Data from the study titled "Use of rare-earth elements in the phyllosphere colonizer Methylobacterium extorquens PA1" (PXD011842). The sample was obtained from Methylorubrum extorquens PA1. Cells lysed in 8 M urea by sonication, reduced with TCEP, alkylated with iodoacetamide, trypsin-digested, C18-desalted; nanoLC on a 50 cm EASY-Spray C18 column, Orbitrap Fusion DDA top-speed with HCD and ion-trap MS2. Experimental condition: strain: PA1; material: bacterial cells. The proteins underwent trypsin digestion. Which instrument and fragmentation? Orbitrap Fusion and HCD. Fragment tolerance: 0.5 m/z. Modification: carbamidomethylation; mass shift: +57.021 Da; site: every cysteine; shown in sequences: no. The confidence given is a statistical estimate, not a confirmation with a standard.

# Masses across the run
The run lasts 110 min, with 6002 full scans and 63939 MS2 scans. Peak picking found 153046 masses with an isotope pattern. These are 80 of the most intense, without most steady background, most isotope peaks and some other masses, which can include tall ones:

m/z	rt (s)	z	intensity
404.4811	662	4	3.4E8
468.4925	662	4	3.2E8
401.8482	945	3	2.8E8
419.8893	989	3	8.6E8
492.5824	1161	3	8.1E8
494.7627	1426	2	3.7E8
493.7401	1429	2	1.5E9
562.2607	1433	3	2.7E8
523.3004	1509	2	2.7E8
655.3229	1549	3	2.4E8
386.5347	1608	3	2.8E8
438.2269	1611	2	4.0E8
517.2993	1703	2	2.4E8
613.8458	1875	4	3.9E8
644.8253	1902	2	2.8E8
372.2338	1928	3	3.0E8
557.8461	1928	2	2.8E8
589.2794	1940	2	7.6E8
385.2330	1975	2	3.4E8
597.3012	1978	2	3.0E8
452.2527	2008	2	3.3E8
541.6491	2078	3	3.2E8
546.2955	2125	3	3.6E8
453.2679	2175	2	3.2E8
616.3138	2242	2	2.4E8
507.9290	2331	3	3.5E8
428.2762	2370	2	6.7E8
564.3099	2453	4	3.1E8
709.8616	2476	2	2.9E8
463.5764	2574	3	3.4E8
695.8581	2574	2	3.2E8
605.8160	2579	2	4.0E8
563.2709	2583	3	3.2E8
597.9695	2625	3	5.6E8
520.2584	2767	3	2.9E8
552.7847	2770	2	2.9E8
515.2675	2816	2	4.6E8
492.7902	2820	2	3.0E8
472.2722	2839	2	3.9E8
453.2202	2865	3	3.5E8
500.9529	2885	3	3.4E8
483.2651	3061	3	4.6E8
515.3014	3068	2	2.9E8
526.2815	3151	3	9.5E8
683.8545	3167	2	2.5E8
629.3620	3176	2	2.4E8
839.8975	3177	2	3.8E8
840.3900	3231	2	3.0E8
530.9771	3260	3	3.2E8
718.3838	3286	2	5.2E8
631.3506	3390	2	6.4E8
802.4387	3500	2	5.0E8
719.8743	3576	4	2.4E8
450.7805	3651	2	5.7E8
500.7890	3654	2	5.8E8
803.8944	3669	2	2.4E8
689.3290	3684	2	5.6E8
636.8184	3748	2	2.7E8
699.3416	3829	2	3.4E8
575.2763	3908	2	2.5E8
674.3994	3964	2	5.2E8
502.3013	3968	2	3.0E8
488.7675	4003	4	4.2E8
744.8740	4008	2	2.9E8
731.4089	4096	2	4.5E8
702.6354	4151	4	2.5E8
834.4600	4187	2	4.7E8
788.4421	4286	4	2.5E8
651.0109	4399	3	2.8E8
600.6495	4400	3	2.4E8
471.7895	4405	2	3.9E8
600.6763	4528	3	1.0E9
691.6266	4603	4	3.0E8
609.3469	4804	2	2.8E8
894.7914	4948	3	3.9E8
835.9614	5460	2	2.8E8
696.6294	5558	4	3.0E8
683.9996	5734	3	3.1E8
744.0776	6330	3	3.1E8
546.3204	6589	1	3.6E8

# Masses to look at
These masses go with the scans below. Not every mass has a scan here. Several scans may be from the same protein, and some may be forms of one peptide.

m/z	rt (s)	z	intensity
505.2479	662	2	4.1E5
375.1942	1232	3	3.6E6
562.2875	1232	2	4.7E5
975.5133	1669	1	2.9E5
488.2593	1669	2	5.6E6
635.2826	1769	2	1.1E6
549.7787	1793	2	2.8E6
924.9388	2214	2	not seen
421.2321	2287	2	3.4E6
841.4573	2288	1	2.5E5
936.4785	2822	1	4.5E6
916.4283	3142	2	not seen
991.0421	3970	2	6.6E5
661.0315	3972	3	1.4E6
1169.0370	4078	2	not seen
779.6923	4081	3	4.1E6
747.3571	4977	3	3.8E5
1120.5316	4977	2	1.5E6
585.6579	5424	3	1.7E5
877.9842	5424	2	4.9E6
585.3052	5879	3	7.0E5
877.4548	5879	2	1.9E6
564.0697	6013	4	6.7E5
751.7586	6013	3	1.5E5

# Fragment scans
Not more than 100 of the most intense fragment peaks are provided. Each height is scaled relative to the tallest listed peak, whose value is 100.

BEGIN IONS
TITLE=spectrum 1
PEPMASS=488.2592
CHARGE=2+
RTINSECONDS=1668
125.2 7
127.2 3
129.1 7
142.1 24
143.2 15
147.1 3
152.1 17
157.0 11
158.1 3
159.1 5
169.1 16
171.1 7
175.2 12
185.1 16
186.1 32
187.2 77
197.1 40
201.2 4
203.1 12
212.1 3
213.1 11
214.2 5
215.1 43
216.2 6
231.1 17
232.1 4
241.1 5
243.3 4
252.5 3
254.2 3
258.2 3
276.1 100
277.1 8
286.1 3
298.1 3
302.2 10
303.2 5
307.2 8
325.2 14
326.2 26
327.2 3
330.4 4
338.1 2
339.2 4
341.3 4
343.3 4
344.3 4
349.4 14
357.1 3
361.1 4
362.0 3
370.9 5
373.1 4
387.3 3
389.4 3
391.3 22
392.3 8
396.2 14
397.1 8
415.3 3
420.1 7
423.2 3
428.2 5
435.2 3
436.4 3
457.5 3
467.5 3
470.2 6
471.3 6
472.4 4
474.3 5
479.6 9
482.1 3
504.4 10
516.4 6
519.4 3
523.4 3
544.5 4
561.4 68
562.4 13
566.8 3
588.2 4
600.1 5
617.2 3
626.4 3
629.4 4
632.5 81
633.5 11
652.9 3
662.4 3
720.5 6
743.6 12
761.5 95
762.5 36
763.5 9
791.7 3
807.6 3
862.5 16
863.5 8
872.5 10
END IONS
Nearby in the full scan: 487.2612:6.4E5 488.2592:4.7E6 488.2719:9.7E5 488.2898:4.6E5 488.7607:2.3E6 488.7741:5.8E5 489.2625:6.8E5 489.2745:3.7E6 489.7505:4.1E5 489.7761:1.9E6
Sequences that fit:
1) LTEAGIDTR - 0.99
Peak labels: y1 = 175.2, y2 = 276.1, y3 = 391.3, y4 = 504.4, y5 = 561.4, y6 = 632.5, y7 = 761.5, y8 = 862.5, b2 = 215.1, b3 = 344.3, b4 = 415.3, b2-H2O = 197.1, b3-H2O = 326.2, a2 = 187.2, parent-H2O++ = 479.6, y3 iso1 = 392.3, y5 iso1 = 562.4, y6 iso1 = 633.5, y7 iso1 = 762.5, y8 iso1 = 863.5

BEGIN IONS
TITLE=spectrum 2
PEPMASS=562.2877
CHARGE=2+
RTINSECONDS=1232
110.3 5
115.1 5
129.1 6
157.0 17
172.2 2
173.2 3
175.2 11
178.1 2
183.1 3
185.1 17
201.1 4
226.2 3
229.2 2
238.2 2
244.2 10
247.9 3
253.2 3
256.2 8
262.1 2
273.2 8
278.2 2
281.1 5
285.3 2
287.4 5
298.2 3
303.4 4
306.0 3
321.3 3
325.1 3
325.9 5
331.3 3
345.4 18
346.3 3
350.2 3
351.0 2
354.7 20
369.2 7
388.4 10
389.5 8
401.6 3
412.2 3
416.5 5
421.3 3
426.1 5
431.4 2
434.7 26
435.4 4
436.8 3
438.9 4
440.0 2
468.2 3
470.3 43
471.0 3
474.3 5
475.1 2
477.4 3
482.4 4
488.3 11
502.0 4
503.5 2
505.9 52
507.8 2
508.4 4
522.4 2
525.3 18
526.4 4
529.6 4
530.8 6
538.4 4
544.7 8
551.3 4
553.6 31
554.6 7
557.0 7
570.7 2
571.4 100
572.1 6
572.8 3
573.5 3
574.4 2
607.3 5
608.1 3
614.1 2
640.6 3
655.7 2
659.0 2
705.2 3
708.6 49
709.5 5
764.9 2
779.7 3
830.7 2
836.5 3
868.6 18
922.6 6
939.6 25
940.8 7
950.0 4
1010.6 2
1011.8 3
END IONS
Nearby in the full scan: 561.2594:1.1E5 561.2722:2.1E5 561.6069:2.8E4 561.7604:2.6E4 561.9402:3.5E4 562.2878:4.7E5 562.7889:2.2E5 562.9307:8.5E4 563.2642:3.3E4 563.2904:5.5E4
Sequences that fit:
1) LAACHPEGLR - 0.99
Peak labels: y1 = 175.2, y3 = 345.4, y5 = 571.4, y6 = 708.6, y6++ = 354.7, y7 = 868.6, y7++ = 434.7, y8 = 939.6, y8++ = 470.3, y9 = 1010.6, y9++ = 505.9, b2 = 185.1, b3 = 256.2, b4 = 416.5, b8 = 836.5, b3-H2O = 238.2, a4 = 388.4, parent-H2O++ = 553.6, imm(H) = 110.3, y6 iso1 = 709.5, y8 iso1 = 940.8

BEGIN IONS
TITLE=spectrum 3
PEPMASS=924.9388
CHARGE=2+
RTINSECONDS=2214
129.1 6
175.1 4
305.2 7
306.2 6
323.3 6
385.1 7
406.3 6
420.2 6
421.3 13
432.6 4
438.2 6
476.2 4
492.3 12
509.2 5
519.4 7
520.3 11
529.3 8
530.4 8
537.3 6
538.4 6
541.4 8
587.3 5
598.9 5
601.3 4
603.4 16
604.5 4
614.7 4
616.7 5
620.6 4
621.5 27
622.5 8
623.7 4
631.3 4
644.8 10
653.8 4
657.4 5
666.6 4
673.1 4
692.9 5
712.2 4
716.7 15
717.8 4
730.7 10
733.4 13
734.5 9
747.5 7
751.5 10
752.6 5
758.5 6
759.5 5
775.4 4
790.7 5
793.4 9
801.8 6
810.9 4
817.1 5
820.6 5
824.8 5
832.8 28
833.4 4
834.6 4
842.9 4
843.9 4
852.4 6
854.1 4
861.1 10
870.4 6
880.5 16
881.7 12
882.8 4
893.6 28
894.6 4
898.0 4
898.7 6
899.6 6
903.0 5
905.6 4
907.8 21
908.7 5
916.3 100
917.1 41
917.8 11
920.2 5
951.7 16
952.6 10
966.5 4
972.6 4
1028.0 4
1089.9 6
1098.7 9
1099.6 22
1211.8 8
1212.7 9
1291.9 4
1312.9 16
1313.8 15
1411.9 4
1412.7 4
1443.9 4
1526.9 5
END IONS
Sequences that fit:
1) QGHDVTLFASGDSQTSAK - 0.99
Peak labels: y4 = 406.3, y6 = 621.5, y8 = 793.4, y11 = 1098.7, y12 = 1211.8, y13 = 1312.9, y14 = 1411.9, y16++ = 832.8, y17++ = 861.1, b3 = 323.3, b5 = 537.3, b7 = 751.5, b14 = 1443.9, y6-H2O = 603.4, y8-H2O = 775.4, b4-H2O = 420.2, b4-NH3 = 421.3, b5-H2O = 519.4, b5-NH3 = 520.3, b7-H2O = 733.4, y9 or b8-H2O = 880.5, y10 or b9-H2O = 951.7, parent-H2O++ = 916.3, y6 iso1 = 622.5, b7 iso1 = 752.6, y13 iso1 = 1313.8, y14 iso1 = 1412.7

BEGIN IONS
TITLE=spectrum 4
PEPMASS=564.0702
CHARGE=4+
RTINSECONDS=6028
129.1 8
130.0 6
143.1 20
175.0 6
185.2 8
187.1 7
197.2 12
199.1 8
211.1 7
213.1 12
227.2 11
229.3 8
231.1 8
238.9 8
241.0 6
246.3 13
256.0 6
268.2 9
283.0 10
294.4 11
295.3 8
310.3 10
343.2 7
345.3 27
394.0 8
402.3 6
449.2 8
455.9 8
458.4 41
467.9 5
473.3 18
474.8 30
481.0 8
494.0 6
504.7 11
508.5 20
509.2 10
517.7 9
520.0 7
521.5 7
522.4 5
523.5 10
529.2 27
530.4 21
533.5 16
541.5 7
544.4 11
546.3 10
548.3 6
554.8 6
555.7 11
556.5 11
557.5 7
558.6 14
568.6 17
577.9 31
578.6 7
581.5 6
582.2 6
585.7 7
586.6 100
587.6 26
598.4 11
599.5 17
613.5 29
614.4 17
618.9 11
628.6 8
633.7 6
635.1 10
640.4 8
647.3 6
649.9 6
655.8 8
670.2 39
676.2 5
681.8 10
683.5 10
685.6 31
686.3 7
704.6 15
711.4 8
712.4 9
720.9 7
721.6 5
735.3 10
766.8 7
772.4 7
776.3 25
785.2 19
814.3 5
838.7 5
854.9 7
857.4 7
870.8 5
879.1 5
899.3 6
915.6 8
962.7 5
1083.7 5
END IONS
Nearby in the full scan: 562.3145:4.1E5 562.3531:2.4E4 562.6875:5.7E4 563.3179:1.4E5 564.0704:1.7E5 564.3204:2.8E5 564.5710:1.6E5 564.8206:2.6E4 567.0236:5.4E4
Sequences that fit:
1) GDKGDANKALIAALTEVGALVAR - 0.99
Peak labels: y2 = 246.3, y3 = 345.3, y4 = 458.4, y6 = 586.6, y7 = 685.6, y9 = 915.6, b5 = 473.3, b6 = 544.4, b8++ = 394.0, b11 = 1083.7, b12++ = 577.9, b13++ = 613.5, b14++ = 670.2, b16++ = 785.2, b7-H2O = 640.4, b11-H2O++ = 533.5, b16-H2O++ = 776.3, y6 iso1 = 587.6

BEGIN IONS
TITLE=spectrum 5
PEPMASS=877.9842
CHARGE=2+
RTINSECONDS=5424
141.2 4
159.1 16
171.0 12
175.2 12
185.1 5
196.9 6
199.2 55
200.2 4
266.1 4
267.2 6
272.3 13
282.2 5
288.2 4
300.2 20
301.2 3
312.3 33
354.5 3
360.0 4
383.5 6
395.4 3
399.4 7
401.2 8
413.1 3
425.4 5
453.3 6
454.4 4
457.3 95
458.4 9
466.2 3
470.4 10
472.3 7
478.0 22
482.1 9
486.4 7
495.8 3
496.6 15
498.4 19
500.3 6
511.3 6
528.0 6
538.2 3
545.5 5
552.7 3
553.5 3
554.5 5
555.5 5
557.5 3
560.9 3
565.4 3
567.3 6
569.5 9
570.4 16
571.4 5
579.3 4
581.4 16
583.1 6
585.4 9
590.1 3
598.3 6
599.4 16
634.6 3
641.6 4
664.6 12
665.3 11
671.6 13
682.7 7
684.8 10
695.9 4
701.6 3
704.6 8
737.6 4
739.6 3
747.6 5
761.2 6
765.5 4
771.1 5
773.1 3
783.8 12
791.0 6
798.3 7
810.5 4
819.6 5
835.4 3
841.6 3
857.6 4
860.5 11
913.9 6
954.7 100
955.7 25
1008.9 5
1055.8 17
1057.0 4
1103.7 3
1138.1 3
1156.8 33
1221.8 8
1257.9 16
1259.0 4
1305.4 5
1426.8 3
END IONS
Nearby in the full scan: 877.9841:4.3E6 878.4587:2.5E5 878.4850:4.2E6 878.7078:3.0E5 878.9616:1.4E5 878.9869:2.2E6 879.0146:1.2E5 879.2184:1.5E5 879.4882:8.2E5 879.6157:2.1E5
Sequences that fit:
1) VVIWTTTPWTLPANR - 0.99
Peak labels: y1 = 175.2, y4 = 457.3, y5 = 570.4, y6 = 671.6, y7 = 857.6, y8 = 954.7, y8++ = 478.0, y9 = 1055.8, y10 = 1156.8, y11 = 1257.9, b2 = 199.2, b3 = 312.3, b4 = 498.4, b5 = 599.4, y2-NH3 = 272.3, y12-NH3 = 1426.8, b5-H2O = 581.4, a2 = 171.0, a4 = 470.4, imm(W) = 159.1, y4 iso1 = 458.4, y8 iso1 = 955.7, y11 iso1 = 1259.0

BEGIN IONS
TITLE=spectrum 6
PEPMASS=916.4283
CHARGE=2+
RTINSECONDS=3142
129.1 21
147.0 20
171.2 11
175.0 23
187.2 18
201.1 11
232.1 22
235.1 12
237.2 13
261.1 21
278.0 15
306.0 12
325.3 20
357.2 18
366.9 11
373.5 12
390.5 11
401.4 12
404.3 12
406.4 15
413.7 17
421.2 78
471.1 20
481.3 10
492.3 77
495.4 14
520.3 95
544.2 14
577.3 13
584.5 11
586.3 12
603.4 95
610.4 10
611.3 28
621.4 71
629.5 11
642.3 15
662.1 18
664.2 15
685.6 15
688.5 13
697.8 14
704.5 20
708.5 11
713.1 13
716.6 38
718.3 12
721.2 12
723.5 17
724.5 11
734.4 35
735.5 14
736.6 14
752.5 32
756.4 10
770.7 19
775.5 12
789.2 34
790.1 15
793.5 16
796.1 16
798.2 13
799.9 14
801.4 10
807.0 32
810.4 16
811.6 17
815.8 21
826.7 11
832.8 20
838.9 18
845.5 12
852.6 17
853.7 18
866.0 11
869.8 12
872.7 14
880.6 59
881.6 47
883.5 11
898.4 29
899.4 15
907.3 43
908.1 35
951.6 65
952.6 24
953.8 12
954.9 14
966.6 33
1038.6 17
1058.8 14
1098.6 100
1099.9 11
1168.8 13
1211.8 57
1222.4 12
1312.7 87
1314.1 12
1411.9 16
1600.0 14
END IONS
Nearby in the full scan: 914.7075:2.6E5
Against scan 3, this peptide measures about 17.02 Da lighter. Recurring here: that scan's y4, y8, y11, y12, y13, y14 and y16++. Moved by the same mass: that scan's b5 to 520.3, b7 to 734.4.
Sequences that fit:
1) (pyro)-QGHDVTLFASGDSQTSAK - 0.99
Peak labels: y4 = 406.4, y8 = 793.5, y9 = 880.6, y10 = 951.6, y11 = 1098.6, y12 = 1211.8, y13 = 1312.7, y14 = 1411.9, y16++ = 832.8, b4 = 421.2, b5 = 520.3, b7 = 734.4, b4-NH3 = 404.3, b6-H2O = 603.4, a5 = 492.3, a8 = 853.7, y6 or b6 = 621.4, parent-H2O++ = 907.3, b7 iso1 = 735.5

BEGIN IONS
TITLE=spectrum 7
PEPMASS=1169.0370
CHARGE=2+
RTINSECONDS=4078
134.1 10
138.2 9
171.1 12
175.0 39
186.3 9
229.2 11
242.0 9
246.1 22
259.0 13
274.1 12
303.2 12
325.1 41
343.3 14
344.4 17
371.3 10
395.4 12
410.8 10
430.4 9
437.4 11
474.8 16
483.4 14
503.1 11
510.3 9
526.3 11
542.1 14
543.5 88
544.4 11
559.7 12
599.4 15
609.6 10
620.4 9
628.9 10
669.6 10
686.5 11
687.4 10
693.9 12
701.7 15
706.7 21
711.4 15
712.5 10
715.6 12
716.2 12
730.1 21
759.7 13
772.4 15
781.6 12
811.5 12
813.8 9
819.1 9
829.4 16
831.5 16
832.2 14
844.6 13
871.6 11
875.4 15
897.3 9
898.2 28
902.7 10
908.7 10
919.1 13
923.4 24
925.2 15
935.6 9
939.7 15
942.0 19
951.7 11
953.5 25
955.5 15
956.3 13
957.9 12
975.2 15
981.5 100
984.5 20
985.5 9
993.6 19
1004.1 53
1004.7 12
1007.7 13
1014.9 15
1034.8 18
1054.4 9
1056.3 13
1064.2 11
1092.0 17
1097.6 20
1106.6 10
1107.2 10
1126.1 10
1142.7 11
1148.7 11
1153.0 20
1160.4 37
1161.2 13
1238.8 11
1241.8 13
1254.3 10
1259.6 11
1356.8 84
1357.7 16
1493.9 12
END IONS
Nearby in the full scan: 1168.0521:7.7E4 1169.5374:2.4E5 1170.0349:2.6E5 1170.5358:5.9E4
Sequences that fit:
1) LGVTGDWDHPYSTMAYPAEAR - 0.99
Peak labels: y1 = 175.0, y6 = 706.7, y8 = 908.7, y11 = 1259.6, y12 = 1356.8, y13 = 1493.9, y16++ = 955.5, y18++ = 1034.8, b4 = 371.3, b8 = 844.6, b9 = 981.5, b11 = 1241.8, b7-H2O = 711.4, a9 = 953.5, y5 or b6 = 543.5, y15++ or b16++ = 898.2, parent-H2O++ = 1160.4, y12 iso1 = 1357.7

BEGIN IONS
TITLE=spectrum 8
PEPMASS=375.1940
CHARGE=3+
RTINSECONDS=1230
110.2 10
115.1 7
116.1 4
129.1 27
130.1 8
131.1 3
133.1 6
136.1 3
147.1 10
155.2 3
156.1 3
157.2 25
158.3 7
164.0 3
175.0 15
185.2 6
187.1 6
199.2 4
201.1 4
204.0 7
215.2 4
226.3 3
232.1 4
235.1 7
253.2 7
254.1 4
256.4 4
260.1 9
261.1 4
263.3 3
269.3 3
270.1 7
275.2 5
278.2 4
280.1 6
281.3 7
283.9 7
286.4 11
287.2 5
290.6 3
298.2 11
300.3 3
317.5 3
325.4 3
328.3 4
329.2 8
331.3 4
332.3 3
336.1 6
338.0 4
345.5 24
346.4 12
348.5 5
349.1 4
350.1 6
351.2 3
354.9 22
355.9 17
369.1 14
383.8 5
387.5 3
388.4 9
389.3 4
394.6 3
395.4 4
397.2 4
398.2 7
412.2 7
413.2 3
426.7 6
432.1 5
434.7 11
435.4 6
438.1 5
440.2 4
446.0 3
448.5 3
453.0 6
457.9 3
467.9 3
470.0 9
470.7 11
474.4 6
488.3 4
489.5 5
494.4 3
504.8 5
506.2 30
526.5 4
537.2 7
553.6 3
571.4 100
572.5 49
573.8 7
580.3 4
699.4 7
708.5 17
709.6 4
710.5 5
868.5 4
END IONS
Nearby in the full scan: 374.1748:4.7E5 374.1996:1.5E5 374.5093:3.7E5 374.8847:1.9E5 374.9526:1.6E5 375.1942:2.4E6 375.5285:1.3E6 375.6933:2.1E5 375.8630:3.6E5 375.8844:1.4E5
The same neutral mass as scan 2, at another charge and at about the same time. The peaks in common include that scan's y3, y5, y6, y6++, y7, y7++, y8++ and y9++.
Sequences that fit:
1) LAACHPEGLR - 0.99
Peak labels: y1 = 175.0, y3 = 345.5, y4 = 474.4, y5 = 571.4, y5++ = 286.4, y6 = 708.5, y6++ = 354.9, y7 = 868.5, y7++ = 434.7, y8++ = 470.7, y9++ = 506.2, b2 = 185.2, b3 = 256.4, a2 or y1-H2O = 157.2, imm(H) = 110.2, y5 iso1 = 572.5, y6 iso1 = 709.6

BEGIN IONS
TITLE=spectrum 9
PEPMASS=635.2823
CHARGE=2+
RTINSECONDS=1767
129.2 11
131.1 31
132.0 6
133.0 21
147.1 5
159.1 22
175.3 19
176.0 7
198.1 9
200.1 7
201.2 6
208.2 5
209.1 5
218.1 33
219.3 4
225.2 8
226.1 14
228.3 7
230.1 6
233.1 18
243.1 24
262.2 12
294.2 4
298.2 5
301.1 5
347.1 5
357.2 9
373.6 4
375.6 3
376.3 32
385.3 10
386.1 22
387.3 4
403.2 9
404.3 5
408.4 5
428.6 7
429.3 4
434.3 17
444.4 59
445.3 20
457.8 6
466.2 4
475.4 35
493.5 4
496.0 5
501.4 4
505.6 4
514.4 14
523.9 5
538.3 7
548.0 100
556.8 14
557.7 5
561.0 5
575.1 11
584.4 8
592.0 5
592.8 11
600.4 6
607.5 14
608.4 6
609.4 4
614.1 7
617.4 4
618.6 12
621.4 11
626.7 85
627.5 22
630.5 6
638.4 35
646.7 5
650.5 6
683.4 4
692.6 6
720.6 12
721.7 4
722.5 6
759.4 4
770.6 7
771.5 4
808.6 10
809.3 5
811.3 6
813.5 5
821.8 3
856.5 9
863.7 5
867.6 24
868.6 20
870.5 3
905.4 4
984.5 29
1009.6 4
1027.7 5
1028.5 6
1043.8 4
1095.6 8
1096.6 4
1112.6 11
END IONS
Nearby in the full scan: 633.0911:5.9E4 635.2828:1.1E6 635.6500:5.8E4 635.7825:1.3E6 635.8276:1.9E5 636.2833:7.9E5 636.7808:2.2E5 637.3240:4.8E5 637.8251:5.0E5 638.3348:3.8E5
Sequences that fit:
1) QNCPYYPEAK - 0.99
Peak labels: y1 = 147.1, y2 = 218.1, y4 = 444.4, y5 = 607.5, y7 = 867.6, y7++ = 434.3, y8++ = 514.4, b2 = 243.1, b3 = 403.2, y1-H2O = 129.2, y8-H2O = 1009.6, b2-H2O = 225.2, b2-NH3 = 226.1, b3-H2O = 385.3, b6-H2O = 808.6, b7-H2O = 905.4, a9 = 1095.6, b3-NH3 or y6++ = 386.1, parent-H2O++ = 626.7, y4 iso1 = 445.3, y5 iso1 = 608.4

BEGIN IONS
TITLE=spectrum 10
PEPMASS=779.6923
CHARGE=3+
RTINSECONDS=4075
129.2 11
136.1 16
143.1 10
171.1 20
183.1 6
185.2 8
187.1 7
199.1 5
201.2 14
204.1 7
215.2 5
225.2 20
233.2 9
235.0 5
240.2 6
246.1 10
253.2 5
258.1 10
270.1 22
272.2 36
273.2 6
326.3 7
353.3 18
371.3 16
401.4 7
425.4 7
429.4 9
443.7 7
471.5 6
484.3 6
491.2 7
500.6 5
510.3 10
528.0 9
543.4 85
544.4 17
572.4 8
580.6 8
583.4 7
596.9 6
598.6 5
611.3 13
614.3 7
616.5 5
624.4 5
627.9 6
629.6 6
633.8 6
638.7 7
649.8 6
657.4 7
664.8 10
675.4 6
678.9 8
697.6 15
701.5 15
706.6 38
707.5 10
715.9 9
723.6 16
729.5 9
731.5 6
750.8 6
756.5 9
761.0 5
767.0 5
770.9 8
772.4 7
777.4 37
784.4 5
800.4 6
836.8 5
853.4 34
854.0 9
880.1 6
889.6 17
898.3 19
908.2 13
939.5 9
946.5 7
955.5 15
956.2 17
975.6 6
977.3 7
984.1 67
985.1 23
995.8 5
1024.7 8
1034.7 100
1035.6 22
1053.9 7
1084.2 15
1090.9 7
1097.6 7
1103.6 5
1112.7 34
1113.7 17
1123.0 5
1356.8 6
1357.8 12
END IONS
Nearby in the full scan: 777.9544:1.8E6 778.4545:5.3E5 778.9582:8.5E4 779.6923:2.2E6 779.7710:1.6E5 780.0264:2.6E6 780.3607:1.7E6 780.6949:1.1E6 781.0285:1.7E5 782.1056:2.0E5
The same neutral mass as scan 7, in a different charge state and at about the same time. The peaks in common include that scan's b4, y8, y12, y16++ and y18++.
Sequences that fit:
1) LGVTGDWDHPYSTMAYPAEAR - 0.99
Peak labels: y2 = 246.1, y5 = 543.4, y7 = 777.4, y8 = 908.2, y12 = 1356.8, y12++ = 678.9, y16++ = 955.5, y17++ = 984.1, y18++ = 1034.7, y19++ = 1084.2, y20++ = 1112.7, b2 = 171.1, b3 = 270.1, b4 = 371.3, b7 = 729.5, b12++ = 664.8, b4-H2O = 353.3, a2 = 143.1, y5++ or b6++ = 272.2, y6 or b13-H2O++ = 706.6, y15++ or b16++ = 898.3, imm(Y) = 136.1, y5 iso1 = 544.4

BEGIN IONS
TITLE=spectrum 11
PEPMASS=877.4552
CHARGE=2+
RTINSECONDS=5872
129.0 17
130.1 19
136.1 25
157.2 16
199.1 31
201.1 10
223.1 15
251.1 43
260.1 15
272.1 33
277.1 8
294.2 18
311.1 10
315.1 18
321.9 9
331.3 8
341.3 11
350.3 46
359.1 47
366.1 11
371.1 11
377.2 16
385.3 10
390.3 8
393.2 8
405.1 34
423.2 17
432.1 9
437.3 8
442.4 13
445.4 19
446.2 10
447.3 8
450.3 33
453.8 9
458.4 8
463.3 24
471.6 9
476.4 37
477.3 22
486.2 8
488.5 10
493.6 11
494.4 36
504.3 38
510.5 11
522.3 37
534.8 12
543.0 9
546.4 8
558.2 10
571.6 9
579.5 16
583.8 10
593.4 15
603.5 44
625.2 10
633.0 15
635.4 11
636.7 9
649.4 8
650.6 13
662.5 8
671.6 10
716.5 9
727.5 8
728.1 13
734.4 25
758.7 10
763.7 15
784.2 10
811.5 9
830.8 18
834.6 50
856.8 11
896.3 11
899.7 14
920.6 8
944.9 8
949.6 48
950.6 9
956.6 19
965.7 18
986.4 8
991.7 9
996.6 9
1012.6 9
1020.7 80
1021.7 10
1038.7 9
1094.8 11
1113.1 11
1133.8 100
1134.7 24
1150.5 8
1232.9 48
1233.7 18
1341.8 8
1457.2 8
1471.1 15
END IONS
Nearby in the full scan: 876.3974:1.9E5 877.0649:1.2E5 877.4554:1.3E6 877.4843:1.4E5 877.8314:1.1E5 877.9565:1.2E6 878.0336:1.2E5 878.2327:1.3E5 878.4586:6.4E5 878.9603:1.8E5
Sequences that fit:
1) VGDSYVLADALAEGVFK - 0.99
Peak labels: y2 = 294.2, y3 = 393.2, y4 = 450.3, y5 = 579.5, y6 = 650.6, y7 = 763.7, y8 = 834.6, y9 = 949.6, y10 = 1020.7, y11 = 1133.8, y12 = 1232.9, b2 = 157.2, b3 = 272.1, b4 = 359.1, b5 = 522.3, b7 = 734.4, b9 = 920.6, b10 = 991.7, y1-NH3 = 130.1, y2-NH3 = 277.1, b4-H2O = 341.3, b5-H2O = 504.3, b6-H2O = 603.5, b7-H2O = 716.5, a4 = 331.3, a6 = 593.4, imm(Y) = 136.1, y9 iso1 = 950.6, y10 iso1 = 1021.7, y11 iso1 = 1134.7, y12 iso1 = 1233.7

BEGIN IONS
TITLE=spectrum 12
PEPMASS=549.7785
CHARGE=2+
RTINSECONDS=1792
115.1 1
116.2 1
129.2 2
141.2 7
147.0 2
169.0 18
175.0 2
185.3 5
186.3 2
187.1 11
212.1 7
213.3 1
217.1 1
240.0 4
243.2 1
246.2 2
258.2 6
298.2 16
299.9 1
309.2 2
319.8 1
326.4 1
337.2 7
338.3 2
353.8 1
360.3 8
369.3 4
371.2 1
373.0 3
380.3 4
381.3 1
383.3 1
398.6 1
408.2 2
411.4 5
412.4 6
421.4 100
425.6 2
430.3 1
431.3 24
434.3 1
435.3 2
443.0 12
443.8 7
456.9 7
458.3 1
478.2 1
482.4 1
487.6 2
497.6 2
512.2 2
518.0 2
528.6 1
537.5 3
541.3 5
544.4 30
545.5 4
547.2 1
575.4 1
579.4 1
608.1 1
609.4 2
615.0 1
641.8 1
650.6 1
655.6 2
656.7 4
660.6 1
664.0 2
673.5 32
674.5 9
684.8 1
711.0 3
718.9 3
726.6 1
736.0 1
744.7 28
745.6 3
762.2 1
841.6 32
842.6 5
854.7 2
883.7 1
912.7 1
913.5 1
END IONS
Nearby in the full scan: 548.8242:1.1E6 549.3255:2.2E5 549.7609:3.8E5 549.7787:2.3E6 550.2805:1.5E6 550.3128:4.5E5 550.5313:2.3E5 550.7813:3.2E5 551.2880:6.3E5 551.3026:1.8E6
Sequences that fit:
1) EGAPAELANAR - 0.99
Peak labels: y3 = 360.3, y4 = 431.3, y5 = 544.4, y6 = 673.5, y7 = 744.7, y7++ = 373.0, y8 = 841.6, y8++ = 421.4, y9++ = 456.9, b2 = 187.1, b3 = 258.2, b2-H2O = 169.0, b5-H2O = 408.2, y5 iso1 = 545.5, y6 iso1 = 674.5, y7 iso1 = 745.6, y8 iso1 = 842.6

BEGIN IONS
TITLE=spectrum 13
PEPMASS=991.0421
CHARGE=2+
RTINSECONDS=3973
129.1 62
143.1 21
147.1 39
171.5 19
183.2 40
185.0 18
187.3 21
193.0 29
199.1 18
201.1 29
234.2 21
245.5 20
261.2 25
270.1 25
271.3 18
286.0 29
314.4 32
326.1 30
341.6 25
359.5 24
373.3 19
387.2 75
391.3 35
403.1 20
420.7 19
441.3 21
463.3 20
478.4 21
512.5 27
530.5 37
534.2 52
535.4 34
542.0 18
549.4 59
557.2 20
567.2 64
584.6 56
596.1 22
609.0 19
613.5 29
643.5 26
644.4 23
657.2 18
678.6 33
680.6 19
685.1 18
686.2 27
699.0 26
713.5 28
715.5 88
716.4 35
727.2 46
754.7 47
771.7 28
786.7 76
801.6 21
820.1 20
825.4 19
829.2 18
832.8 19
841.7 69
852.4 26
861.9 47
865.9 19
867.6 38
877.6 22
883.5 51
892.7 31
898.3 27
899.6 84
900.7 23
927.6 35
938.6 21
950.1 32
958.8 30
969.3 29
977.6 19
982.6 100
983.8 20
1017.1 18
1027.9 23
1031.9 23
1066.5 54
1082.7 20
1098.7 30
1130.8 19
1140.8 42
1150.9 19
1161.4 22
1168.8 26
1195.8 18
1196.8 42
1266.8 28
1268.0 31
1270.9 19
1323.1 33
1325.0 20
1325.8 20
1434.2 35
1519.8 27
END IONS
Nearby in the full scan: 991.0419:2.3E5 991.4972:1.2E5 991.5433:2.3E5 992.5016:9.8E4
Sequences that fit:
1) KYVSAYEQLLAGQGNVLK - 0.99
Peak labels: y3 = 359.5, y5 = 530.5, y7 = 715.5, y8 = 786.7, y9 = 899.6, y11 = 1140.8, b3 = 391.3, b4 = 478.4, b5 = 549.4, b9 = 1082.7, b9++ = 542.0, b10 = 1195.8, b11 = 1266.8, y5-H2O = 512.5, b3-H2O = 373.3, y7 iso1 = 716.4, y9 iso1 = 900.7

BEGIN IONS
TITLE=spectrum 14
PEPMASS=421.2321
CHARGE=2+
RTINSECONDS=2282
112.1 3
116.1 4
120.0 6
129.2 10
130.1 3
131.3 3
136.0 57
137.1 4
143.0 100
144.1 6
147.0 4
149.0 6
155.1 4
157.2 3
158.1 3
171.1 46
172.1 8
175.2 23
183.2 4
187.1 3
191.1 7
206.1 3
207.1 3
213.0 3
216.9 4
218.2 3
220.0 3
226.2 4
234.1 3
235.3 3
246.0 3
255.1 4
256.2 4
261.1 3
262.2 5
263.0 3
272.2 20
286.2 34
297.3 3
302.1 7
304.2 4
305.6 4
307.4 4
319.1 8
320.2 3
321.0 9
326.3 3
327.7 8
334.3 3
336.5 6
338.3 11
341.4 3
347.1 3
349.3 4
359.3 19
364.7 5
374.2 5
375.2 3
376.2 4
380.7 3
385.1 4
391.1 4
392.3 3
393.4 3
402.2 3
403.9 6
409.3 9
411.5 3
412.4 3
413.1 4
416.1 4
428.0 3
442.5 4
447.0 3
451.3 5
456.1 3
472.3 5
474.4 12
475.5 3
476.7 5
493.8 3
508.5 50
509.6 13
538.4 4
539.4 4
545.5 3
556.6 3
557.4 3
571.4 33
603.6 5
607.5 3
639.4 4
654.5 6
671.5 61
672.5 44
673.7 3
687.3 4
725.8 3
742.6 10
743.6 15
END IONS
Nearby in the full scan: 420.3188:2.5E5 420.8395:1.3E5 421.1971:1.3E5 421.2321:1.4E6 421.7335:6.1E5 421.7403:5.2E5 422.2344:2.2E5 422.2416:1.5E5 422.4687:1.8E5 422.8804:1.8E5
Sequences that fit:
1) VAYGLYR - 0.99
Peak labels: y1 = 175.2, y2 = 338.3, y3 = 451.3, y4 = 508.5, y5 = 671.5, y6 = 742.6, b2 = 171.1, b3 = 334.3, a2 = 143.0, imm(Y) = 136.0, y4 iso1 = 509.6

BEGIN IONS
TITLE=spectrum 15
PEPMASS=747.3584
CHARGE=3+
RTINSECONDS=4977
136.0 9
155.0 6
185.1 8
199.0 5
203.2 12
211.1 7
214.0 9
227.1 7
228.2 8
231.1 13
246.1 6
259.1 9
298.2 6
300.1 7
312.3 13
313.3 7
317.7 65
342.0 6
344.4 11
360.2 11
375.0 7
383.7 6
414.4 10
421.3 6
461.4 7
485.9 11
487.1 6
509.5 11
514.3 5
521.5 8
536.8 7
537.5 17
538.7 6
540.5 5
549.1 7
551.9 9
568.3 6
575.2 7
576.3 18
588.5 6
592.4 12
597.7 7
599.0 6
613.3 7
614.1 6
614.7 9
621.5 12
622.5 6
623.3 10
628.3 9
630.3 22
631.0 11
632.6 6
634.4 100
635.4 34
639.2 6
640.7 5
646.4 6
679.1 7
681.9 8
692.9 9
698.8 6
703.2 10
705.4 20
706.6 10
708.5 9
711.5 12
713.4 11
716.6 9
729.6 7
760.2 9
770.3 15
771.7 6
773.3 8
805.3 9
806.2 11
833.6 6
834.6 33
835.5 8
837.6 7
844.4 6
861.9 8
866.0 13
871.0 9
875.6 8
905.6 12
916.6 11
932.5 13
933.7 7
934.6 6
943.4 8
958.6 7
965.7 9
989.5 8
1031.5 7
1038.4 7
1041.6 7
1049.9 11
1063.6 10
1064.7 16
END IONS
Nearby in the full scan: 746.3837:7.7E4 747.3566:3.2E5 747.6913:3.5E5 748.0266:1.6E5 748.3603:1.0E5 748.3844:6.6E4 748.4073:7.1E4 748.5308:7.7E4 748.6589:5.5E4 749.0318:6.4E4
Sequences that fit:
1) IPYTVDADGMLTEEAPGFTGR - 0.99
Peak labels: y5 = 537.5, y6 = 634.4, y6++ = 317.7, y7 = 705.4, y8 = 834.6, y10 = 1064.7, b2 = 211.1, b8 = 875.6, b9 = 932.5, b10 = 1063.6, imm(Y) = 136.0, y5 iso1 = 538.7, y6 iso1 = 635.4, y8 iso1 = 835.5, b9 iso1 = 933.7

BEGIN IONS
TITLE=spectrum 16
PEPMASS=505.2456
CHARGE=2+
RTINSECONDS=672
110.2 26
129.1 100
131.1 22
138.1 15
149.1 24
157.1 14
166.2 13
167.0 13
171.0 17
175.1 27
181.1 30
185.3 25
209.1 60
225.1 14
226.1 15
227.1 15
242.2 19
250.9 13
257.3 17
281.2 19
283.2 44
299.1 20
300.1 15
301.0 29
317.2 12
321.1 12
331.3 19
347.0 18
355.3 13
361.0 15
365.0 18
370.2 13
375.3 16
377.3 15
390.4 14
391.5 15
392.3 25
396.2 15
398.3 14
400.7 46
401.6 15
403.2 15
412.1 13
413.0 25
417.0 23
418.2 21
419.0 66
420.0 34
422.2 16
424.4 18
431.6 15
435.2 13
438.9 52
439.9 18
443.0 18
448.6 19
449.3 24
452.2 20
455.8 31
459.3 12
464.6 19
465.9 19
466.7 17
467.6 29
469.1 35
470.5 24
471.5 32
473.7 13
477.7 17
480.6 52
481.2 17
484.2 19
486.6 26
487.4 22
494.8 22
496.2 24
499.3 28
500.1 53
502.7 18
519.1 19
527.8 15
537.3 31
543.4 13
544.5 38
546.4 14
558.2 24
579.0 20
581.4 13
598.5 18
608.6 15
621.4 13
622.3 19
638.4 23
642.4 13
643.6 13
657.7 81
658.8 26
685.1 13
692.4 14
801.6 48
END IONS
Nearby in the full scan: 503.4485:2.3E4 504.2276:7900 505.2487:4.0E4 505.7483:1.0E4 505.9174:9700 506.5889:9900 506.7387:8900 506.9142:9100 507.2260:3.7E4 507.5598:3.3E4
Sequences that fit: no confident match

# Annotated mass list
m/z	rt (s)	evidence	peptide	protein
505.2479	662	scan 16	unknown	-
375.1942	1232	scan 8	LAACHPEGLR	Putative glycosyl transferase (A0A1P8QW98)
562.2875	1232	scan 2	LAACHPEGLR	Putative glycosyl transferase (A0A1P8QW98)
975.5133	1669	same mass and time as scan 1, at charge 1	LTEAGIDTR	ileS
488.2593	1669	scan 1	LTEAGIDTR	ileS
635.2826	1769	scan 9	QNCPYYPEAK	Putative glycosyl transferase (A0A1P8QW98)
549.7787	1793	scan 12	EGAPAELANAR	ileS
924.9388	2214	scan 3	QGHDVTLFASGDSQTSAK	Putative glycosyl transferase (A0A1P8QW98)
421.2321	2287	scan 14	VAYGLYR	ileS
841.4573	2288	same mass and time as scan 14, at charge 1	VAYGLYR	ileS
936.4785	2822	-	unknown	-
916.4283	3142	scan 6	(pyro)-QGHDVTLFASGDSQTSAK	Putative glycosyl transferase (A0A1P8QW98)
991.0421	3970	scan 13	KYVSAYEQLLAGQGNVLK	Putative glycosyl transferase (A0A1P8QW98)
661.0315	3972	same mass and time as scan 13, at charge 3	KYVSAYEQLLAGQGNVLK	Putative glycosyl transferase (A0A1P8QW98)
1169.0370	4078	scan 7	LGVTGDWDHPYSTMAYPAEAR	ileS
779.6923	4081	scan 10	LGVTGDWDHPYSTMAYPAEAR	ileS
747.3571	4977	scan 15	IPYTVDADGMLTEEAPGFTGR	ileS
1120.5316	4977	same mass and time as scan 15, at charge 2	IPYTVDADGMLTEEAPGFTGR	ileS
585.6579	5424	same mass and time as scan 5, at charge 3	VVIWTTTPWTLPANR	ileS
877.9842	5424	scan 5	VVIWTTTPWTLPANR	ileS
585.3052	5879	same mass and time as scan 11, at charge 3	VGDSYVLADALAEGVFK	ileS
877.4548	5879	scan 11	VGDSYVLADALAEGVFK	ileS
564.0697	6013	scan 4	GDKGDANKALIAALTEVGALVAR	ileS
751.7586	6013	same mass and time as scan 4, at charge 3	GDKGDANKALIAALTEVGALVAR	ileS

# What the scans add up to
- Scans 1, 4, 5, 7, 10, 11, 12, 14 and 15: 8 peptides of Isoleucine--tRNA ligase (ileS, A0A2N9AS43, Methylorubrum extorquens). These scans cover residues 158-178, 232-257, 265-271, 283-299, 375-404 and 411-433 of its 991 residues.
- Scans 2, 3, 6, 8, 9 and 13: 4 peptides of Putative glycosyl transferase (TK0001_4369, A0A1P8QW98, Methylorubrum extorquens). These scans cover residues 35-62, 162-171 and 331-348 of its 377 residues.